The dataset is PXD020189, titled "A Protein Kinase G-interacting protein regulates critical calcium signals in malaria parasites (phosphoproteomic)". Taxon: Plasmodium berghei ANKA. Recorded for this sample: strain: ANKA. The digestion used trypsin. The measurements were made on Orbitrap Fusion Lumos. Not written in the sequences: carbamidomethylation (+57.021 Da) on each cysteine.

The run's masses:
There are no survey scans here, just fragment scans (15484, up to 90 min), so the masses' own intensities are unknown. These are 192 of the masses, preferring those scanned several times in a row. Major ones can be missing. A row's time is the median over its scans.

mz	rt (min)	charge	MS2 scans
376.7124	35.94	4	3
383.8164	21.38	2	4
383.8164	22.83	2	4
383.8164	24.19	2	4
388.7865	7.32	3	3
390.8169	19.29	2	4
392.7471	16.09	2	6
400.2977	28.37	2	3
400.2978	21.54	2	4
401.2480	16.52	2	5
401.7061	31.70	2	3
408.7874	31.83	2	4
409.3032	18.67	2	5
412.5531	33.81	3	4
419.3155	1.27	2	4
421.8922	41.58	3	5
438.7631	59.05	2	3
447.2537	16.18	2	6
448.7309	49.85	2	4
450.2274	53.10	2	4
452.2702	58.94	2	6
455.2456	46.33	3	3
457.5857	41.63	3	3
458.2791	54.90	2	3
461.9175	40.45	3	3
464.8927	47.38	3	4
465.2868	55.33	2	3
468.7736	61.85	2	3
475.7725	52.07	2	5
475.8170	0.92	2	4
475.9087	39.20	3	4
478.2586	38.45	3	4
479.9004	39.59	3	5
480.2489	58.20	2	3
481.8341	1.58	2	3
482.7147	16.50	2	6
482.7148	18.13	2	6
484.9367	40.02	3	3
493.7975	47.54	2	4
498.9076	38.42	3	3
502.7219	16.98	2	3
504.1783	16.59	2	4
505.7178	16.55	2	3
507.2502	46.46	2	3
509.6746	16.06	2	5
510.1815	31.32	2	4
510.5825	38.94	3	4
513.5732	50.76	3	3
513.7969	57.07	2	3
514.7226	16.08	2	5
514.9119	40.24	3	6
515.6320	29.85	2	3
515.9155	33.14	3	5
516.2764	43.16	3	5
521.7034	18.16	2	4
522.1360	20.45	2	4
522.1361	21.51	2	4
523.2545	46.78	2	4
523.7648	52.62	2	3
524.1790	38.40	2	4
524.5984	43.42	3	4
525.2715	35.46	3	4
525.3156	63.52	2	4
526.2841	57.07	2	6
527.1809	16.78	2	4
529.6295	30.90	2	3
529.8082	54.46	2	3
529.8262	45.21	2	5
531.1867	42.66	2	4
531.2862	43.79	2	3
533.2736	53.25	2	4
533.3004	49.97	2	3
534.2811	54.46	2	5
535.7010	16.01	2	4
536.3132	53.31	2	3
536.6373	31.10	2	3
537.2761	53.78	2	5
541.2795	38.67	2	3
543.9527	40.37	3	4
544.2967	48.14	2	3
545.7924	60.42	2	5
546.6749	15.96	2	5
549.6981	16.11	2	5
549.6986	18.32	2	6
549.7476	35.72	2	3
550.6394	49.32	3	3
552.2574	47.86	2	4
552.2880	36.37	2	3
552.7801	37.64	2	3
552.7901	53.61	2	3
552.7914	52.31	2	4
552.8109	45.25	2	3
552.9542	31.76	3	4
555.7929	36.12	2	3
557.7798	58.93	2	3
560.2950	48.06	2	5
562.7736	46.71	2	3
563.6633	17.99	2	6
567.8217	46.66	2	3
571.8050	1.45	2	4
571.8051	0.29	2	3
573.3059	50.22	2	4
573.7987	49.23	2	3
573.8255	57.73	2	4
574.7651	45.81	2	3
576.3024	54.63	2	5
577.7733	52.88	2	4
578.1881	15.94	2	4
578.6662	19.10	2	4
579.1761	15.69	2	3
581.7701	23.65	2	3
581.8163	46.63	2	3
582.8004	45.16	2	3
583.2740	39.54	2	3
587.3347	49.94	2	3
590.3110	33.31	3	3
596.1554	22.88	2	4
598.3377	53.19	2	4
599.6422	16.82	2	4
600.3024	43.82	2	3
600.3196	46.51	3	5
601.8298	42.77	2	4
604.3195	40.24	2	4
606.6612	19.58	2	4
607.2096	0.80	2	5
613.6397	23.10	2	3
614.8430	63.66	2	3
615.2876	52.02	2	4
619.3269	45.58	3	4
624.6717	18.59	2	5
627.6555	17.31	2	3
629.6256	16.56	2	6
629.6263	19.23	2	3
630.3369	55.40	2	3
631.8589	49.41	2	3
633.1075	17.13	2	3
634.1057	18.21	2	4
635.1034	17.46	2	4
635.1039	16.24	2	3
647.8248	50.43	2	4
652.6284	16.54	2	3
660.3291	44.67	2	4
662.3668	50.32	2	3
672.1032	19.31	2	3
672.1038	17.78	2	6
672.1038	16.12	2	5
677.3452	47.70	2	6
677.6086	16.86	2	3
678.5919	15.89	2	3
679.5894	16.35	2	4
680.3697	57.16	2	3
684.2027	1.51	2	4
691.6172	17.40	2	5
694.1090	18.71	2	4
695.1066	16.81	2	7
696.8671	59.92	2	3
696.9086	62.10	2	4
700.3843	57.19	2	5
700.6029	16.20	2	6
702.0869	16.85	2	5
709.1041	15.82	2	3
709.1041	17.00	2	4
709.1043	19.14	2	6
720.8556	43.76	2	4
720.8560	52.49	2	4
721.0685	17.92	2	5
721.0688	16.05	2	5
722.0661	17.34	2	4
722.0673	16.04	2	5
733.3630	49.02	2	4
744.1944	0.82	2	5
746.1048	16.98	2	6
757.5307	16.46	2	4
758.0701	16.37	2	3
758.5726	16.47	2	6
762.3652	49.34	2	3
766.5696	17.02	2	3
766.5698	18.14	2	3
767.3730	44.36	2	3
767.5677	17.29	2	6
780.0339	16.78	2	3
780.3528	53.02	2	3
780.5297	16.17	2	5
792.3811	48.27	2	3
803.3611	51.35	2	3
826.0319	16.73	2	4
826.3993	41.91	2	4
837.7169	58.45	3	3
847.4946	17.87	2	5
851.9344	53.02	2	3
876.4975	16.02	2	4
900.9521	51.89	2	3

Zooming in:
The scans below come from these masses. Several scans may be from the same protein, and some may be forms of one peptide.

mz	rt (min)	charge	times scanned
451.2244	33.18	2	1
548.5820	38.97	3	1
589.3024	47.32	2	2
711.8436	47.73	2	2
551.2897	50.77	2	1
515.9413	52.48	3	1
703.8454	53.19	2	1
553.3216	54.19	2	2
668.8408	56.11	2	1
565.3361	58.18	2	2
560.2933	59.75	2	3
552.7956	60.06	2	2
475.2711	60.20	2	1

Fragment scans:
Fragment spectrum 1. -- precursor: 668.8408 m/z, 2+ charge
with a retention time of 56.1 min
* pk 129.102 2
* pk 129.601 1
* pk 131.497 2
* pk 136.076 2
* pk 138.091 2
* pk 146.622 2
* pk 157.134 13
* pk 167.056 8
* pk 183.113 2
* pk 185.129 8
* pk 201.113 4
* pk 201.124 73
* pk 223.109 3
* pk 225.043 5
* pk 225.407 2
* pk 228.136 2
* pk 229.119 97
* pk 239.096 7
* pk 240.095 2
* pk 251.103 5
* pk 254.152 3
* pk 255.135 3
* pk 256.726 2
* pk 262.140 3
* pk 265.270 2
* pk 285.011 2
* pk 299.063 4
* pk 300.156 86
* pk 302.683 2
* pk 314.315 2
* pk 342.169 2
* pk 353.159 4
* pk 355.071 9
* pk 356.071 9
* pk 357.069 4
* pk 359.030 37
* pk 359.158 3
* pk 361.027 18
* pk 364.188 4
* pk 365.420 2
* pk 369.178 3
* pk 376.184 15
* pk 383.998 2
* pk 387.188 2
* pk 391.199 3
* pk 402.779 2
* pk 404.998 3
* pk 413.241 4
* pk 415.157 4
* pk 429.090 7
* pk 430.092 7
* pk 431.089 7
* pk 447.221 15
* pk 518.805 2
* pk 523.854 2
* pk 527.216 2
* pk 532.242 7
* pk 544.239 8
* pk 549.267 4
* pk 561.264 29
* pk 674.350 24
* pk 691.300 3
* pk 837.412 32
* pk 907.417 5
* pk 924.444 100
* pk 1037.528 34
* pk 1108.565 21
Labelled peaks: 129.102 -> y1-H2O; 136.076 -> Y immonium; 157.134 -> internal-LA-CO; 185.129 -> internal-LA; 201.124 -> a2; 223.109 -> internal-SY-CO; 228.136 -> internal-IN; 229.119 -> b2; 251.103 -> internal-SY; 262.140 -> y2; 300.156 -> b3; 359.158 -> y3-NH3; 364.188 -> internal-ISY; 376.184 -> y3; 391.199 -> internal-YIN; 413.241 -> b4; 415.157 -> internal-NAND; 447.221 -> y4; 544.239 -> y5-NH3; 561.264 -> y5; 674.350 -> y6; 837.412 -> y7; 907.417 -> y8-NH3; 924.444 -> y8; 1037.528 -> y9; 1108.565 -> y10
Peptide candidates:
#1 DLAISYINANDK, 99%
From: carbamoyl-phosphate synthase (ammonia) (PBANKA_1406700, A0A509ARA6)

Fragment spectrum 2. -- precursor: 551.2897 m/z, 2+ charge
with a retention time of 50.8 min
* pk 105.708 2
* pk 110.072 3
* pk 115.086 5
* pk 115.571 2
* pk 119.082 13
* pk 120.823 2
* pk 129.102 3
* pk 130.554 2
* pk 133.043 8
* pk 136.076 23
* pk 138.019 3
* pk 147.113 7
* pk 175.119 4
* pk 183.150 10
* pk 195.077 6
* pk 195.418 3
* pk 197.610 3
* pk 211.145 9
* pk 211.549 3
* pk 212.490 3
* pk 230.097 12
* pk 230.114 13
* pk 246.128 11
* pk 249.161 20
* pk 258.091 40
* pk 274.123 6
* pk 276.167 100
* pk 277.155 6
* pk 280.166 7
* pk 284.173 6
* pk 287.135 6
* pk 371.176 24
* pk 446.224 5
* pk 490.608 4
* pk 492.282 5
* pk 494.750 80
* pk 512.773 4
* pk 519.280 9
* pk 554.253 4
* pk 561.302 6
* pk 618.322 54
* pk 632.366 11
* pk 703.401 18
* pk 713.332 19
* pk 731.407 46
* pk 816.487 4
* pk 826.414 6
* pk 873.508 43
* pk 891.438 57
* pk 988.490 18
Labelled peaks: 133.043 -> C(cam) immonium; 175.119 -> y1; 183.150 -> a2; 211.145 -> b2; 230.097 -> internal-PC-CO; 246.128 -> internal-CI-CO; 258.091 -> internal-PC; 274.123 -> internal-CI; 276.167 -> y2; 371.176 -> b3; 446.224 -> y8(2+); 494.750 -> y9(2+); 561.302 -> y5; 618.322 -> y6; 731.407 -> y7; 826.414 -> b8; 891.438 -> y8; 988.490 -> y9
Peptide candidates:
#1 IPCIGGIDTR, 99%
From: carbamoyl-phosphate synthase (ammonia) (PBANKA_1406700, A0A509ARA6)

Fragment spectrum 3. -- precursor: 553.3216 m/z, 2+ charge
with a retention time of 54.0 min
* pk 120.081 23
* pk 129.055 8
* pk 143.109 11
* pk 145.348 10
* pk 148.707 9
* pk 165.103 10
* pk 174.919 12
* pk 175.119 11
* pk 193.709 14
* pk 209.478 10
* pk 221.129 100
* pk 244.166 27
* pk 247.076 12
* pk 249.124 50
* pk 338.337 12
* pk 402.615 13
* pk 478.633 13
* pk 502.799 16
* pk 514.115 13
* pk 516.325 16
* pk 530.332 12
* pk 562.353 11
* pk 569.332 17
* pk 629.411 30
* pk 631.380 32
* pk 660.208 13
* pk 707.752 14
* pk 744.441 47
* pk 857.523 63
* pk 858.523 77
Labelled peaks: 120.081 -> F immonium; 175.119 -> y1; 221.129 -> a2; 249.124 -> b2; 502.799 -> y8(2+); 516.325 -> y4; 629.411 -> y5; 744.441 -> y6; 857.523 -> y7
Peptide candidates:
#1 TFLDLVNKR, 99%
From: carbamoyl-phosphate synthase (ammonia) (PBANKA_1406700, A0A509ARA6)

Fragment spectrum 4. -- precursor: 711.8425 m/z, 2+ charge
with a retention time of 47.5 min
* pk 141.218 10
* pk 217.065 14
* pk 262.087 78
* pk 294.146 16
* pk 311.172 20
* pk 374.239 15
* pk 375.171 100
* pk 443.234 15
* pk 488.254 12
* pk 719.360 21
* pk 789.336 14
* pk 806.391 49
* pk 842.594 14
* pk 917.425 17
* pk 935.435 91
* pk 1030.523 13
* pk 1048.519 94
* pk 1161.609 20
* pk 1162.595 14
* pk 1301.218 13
Labelled peaks: 262.087 -> b2; 311.172 -> b3-CH4SO; 374.239 -> y3; 375.171 -> b3; 488.254 -> b4; 719.360 -> y6; 806.391 -> y7; 917.425 -> y8-H2O; 935.435 -> y8; 1048.519 -> y9; 1161.609 -> y10
Peptide candidates:
#1 M[+15.9949]NLLESSEENIK, 99%
From: carbamoyl-phosphate synthase (ammonia) (PBANKA_1406700, A0A509ARA6)

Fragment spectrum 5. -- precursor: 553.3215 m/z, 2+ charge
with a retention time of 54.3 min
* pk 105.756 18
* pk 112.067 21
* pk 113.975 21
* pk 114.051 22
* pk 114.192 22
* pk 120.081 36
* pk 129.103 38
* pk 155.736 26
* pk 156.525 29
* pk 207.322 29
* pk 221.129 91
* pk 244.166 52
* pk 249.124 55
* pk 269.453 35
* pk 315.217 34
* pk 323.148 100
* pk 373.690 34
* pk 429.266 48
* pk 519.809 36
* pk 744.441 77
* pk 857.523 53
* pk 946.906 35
The same precursor as scan 3 and at about the same time. Recurring here: scan 3's b2, y6 and y7.
Labelled peaks: 120.081 -> F immonium; 221.129 -> a2; 249.124 -> b2; 429.266 -> y7(2+); 744.441 -> y6; 857.523 -> y7
Peptide candidates:
#1 TFLDLVNKR, 90%
From: carbamoyl-phosphate synthase (ammonia) (PBANKA_1406700, A0A509ARA6)

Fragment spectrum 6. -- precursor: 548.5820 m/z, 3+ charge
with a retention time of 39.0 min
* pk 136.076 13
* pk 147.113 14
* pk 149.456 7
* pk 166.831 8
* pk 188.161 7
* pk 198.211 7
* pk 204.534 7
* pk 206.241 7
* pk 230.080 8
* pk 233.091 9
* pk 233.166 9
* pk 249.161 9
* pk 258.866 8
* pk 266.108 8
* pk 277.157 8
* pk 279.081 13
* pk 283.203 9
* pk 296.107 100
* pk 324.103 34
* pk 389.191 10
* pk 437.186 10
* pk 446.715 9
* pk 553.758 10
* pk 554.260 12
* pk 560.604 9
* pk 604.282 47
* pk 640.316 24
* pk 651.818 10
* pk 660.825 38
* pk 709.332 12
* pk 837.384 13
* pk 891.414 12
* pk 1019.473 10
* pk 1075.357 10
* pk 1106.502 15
Labelled peaks: 136.076 -> Y immonium; 147.113 -> y1; 249.161 -> internal-YI-CO; 277.157 -> internal-YI; 296.107 -> a2; 324.103 -> b2; 389.191 -> y6(2+); 437.186 -> b3; 553.758 -> y9(2+); 554.260 -> y9(2+) isotope; 604.282 -> y10(2+); 640.316 -> y5; 651.818 -> y11-H2O(2+); 660.825 -> y11(2+); 891.414 -> y7; 1019.473 -> y8; 1106.502 -> y9
Peptide candidates:
#1 CYITSQNHGYCLK, 99%
From: carbamoyl-phosphate synthase (ammonia) (PBANKA_1406700, A0A509ARA6)

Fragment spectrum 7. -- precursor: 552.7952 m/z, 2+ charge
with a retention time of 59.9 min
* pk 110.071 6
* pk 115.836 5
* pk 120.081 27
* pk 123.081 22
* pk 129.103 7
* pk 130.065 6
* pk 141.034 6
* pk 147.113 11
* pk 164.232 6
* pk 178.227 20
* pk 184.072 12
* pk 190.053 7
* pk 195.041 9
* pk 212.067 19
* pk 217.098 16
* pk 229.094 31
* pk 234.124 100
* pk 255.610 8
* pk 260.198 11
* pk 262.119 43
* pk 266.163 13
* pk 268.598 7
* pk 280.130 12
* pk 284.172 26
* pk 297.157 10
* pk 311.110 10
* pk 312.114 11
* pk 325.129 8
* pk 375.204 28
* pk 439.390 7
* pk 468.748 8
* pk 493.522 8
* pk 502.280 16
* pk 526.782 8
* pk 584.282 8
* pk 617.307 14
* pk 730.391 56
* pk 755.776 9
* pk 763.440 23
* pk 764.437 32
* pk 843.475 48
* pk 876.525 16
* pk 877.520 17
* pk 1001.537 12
Labelled peaks: 110.071 -> H immonium; 120.081 -> F immonium; 129.103 -> y1-H2O; 147.113 -> y1; 234.124 -> a2; 262.119 -> b2; 266.163 -> y2-H2O; 284.172 -> y2; 375.204 -> b3; 502.280 -> y4; 617.307 -> y5; 730.391 -> y6; 843.475 -> y7
Peptide candidates:
#1 NFILDAFHK, 99%
From: carbamoyl-phosphate synthase (ammonia) (PBANKA_1406700, A0A509ARA6)

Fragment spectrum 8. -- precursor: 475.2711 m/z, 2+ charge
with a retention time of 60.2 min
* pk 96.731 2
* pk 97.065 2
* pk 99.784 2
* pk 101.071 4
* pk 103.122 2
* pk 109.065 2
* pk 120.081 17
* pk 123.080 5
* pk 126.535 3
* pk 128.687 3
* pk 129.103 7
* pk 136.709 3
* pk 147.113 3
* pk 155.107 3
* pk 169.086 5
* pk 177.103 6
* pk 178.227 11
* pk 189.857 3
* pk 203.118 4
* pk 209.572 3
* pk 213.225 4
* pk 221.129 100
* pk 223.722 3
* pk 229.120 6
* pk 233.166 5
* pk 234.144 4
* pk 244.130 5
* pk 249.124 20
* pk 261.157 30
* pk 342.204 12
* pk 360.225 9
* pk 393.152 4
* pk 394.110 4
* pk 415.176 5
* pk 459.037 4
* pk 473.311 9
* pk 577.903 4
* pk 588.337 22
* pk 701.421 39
Against scan 5, the neutral mass is about 156.10 Da lighter. The peaks in common include scan 5's b2. Shifted by that mass: that scan's y6 to 588.337 (y5 here), y7 to 701.421 (y6 here).
Labelled peaks: 120.081 -> F immonium; 129.103 -> y1-H2O; 147.113 -> y1; 221.129 -> a2; 229.120 -> internal-LD; 244.130 -> y2-NH3; 249.124 -> b2; 261.157 -> y2; 342.204 -> internal-LDL; 360.225 -> y3; 473.311 -> y4; 588.337 -> y5; 701.421 -> y6
Peptide candidates:
#1 TFLDLVNK, 99%
From: carbamoyl-phosphate synthase (ammonia) (PBANKA_1406700, A0A509ARA6)

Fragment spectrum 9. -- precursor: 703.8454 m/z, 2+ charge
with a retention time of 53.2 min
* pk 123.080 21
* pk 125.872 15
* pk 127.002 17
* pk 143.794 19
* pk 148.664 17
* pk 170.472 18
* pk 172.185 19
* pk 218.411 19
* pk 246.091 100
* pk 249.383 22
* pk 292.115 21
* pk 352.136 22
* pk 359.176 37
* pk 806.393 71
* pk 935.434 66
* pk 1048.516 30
Compared with scan 4, this peptide measures about 15.99 Da lighter. Shared peaks include scan 4's y7, y8 and y9. Moved by the same mass: scan 4's b2 to 246.091, b3 to 359.176.
Labelled peaks: 246.091 -> b2; 359.176 -> b3; 806.393 -> y7; 935.434 -> y8; 1048.516 -> y9
Peptide candidates:
#1 MNLLESSEENIK, 90%
From: carbamoyl-phosphate synthase (ammonia) (PBANKA_1406700, A0A509ARA6)

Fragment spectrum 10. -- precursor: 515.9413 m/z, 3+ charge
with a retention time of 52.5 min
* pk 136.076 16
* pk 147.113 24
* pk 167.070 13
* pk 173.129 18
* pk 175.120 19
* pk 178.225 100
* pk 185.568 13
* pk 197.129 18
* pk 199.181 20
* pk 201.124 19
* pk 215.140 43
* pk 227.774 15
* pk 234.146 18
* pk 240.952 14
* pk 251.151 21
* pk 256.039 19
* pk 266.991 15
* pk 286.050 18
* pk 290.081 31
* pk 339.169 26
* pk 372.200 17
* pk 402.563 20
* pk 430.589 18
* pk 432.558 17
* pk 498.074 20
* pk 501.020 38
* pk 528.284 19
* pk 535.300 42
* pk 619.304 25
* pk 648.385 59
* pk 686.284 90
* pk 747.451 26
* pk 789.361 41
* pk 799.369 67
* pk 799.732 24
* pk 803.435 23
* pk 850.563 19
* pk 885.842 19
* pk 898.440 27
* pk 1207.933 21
Labelled peaks: 136.076 -> Y immonium; 147.113 -> y1; 234.146 -> y2; 251.151 -> b2; 535.300 -> b5; 648.385 -> b6; 686.284 -> y5; 747.451 -> b7; 799.369 -> y6; 898.440 -> y7
Peptide candidates:
#1 IHVQGLVICEYSK, 99%
From: carbamoyl-phosphate synthase (ammonia) (PBANKA_1406700, A0A509ARA6)

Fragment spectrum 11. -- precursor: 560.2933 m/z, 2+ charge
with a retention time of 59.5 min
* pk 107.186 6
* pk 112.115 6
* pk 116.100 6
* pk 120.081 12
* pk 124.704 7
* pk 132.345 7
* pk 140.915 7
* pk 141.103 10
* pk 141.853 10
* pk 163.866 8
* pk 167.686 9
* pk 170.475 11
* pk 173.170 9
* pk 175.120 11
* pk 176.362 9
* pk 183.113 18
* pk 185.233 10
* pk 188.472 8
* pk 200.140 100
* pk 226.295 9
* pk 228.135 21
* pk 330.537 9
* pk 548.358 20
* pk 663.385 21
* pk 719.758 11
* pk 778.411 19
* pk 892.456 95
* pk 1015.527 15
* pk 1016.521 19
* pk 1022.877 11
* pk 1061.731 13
Labelled peaks: 120.081 -> F immonium; 175.120 -> y1; 200.140 -> a2; 228.135 -> b2; 548.358 -> y4; 663.385 -> y5; 778.411 -> y6; 892.456 -> y7
Peptide candidates:
#1 NINDDILFR, 99%
From: carbamoyl-phosphate synthase (ammonia) (PBANKA_1406700, A0A509ARA6)

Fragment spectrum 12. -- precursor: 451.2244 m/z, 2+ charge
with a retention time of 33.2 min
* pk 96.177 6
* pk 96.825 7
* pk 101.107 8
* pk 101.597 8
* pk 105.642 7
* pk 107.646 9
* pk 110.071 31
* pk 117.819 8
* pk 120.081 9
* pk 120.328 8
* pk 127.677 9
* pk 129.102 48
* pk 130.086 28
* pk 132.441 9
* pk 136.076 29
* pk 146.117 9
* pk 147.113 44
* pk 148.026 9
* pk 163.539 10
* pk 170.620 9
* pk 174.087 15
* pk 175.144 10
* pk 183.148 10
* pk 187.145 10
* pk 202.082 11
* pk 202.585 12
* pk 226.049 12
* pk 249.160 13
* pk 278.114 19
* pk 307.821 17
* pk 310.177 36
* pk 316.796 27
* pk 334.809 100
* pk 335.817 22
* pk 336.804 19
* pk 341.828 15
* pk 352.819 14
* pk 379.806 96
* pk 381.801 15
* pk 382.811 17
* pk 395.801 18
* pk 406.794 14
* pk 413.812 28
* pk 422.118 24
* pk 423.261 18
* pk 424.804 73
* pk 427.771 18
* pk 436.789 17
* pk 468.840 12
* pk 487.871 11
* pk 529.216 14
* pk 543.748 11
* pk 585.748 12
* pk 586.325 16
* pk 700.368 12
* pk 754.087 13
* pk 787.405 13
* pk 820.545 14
Labelled peaks: 101.107 -> K immonium; 129.102 -> y1-H2O; 130.086 -> y1-NH3; 136.076 -> Y immonium; 147.113 -> y1; 174.087 -> a2; 202.082 -> b2; 310.177 -> y2; 423.261 -> y3; 586.325 -> y4; 700.368 -> y5; 787.405 -> y6
Peptide candidates:
#1 NSNYLYK, 99%
From: carbamoyl-phosphate synthase (ammonia) (PBANKA_1406700, A0A509ARA6)

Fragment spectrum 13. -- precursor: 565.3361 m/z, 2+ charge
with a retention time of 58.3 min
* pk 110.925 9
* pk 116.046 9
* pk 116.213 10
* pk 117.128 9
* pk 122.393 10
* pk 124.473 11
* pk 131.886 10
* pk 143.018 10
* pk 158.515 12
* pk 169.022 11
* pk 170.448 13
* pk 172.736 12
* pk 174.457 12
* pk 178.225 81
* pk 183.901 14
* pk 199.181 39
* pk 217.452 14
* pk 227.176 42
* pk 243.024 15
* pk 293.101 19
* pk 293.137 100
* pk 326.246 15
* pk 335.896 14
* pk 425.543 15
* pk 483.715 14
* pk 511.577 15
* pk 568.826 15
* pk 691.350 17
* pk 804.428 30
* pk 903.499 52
Labelled peaks: 199.181 -> a2; 227.176 -> b2; 326.246 -> b3; 691.350 -> y6; 804.428 -> y7; 903.499 -> y8
Peptide candidates:
#1 IIVIVDCGIK, 90%
From: carbamoyl-phosphate synthase (ammonia) (PBANKA_1406700, A0A509ARA6)

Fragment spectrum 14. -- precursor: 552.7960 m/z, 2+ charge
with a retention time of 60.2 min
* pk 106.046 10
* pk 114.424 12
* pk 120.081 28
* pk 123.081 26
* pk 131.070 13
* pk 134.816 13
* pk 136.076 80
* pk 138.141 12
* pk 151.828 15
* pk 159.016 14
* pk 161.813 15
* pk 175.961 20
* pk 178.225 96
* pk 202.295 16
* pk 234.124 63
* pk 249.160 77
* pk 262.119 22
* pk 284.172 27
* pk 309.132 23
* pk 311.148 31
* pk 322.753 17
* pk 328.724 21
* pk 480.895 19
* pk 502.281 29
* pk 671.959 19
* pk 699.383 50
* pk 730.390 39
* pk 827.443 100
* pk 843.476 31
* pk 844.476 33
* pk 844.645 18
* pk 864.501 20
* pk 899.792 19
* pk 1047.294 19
Same precursor as scan 7 and at about the same time. Shared peaks include that scan's b2, y2, y4, y6 and y7.
Labelled peaks: 120.081 -> F immonium; 234.124 -> a2; 262.119 -> b2; 284.172 -> y2; 502.281 -> y4; 730.390 -> y6; 843.476 -> y7; 844.476 -> y7 isotope
Peptide candidates:
#1 NFILDAFHK, 99%
From: carbamoyl-phosphate synthase (ammonia) (PBANKA_1406700, A0A509ARA6)

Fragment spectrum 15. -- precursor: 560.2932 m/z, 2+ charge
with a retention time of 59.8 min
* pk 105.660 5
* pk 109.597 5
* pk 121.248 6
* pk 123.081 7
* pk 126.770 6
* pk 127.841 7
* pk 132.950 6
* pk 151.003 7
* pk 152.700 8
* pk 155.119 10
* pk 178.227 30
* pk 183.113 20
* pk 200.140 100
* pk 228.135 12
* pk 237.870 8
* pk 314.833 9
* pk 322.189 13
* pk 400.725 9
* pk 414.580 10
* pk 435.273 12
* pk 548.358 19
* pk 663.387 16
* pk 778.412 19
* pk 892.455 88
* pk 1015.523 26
Same precursor as scan 11 and at about the same time. The peaks in common include scan 11's b2, y4, y5, y6 and y7.
Labelled peaks: 200.140 -> a2; 228.135 -> b2; 322.189 -> y2; 435.273 -> y3; 548.358 -> y4; 663.387 -> y5; 778.412 -> y6; 892.455 -> y7
Peptide candidates:
#1 NINDDILFR, 99%
From: carbamoyl-phosphate synthase (ammonia) (PBANKA_1406700, A0A509ARA6)

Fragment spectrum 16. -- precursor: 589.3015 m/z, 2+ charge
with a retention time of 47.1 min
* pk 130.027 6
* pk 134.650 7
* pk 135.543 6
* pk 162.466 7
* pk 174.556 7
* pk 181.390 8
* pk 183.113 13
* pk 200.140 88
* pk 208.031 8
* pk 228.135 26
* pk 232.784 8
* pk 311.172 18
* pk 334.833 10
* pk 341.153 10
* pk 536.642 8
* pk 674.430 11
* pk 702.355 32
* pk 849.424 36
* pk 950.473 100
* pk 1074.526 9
Labelled peaks: 200.140 -> a2; 228.135 -> b2; 311.172 -> b3-H2O; 702.355 -> y6; 849.424 -> y7; 950.473 -> y8
Peptide candidates:
#1 NITFINNEGR, 90%
From: carbamoyl-phosphate synthase (ammonia) (PBANKA_1406700, A0A509ARA6)

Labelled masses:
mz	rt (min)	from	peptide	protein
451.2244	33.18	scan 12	NSNYLYK	carbamoyl-phosphate synthase (ammonia) (A0A509ARA6)
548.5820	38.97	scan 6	CYITSQNHGYCLK	carbamoyl-phosphate synthase (ammonia) (A0A509ARA6)
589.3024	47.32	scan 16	NITFINNEGR	carbamoyl-phosphate synthase (ammonia) (A0A509ARA6)
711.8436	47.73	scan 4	M[+15.9949]NLLESSEENIK	carbamoyl-phosphate synthase (ammonia) (A0A509ARA6)
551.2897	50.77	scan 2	IPCIGGIDTR	carbamoyl-phosphate synthase (ammonia) (A0A509ARA6)
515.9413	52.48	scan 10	IHVQGLVICEYSK	carbamoyl-phosphate synthase (ammonia) (A0A509ARA6)
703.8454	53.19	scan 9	MNLLESSEENIK	carbamoyl-phosphate synthase (ammonia) (A0A509ARA6)
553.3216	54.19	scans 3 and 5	TFLDLVNKR	carbamoyl-phosphate synthase (ammonia) (A0A509ARA6)
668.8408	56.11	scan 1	DLAISYINANDK	carbamoyl-phosphate synthase (ammonia) (A0A509ARA6)
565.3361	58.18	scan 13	IIVIVDCGIK	carbamoyl-phosphate synthase (ammonia) (A0A509ARA6)
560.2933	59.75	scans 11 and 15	NINDDILFR	carbamoyl-phosphate synthase (ammonia) (A0A509ARA6)
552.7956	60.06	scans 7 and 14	NFILDAFHK	carbamoyl-phosphate synthase (ammonia) (A0A509ARA6)
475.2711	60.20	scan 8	TFLDLVNK	carbamoyl-phosphate synthase (ammonia) (A0A509ARA6)

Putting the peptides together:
- Scans 1, 2, 3, 4, 5, 6, 7, 8, 9, 10, 11, 12, 13, 14, 15 and 16: 12 peptides of carbamoyl-phosphate synthase (ammonia) (PBANKA_1406700, A0A509ARA6). These scans cover residues 56-64, 133-145, 165-174, 232-241, 247-253, 291-302, 390-398, 405-414, 518-530, 539-550 and 584-592 of its 2153 residues.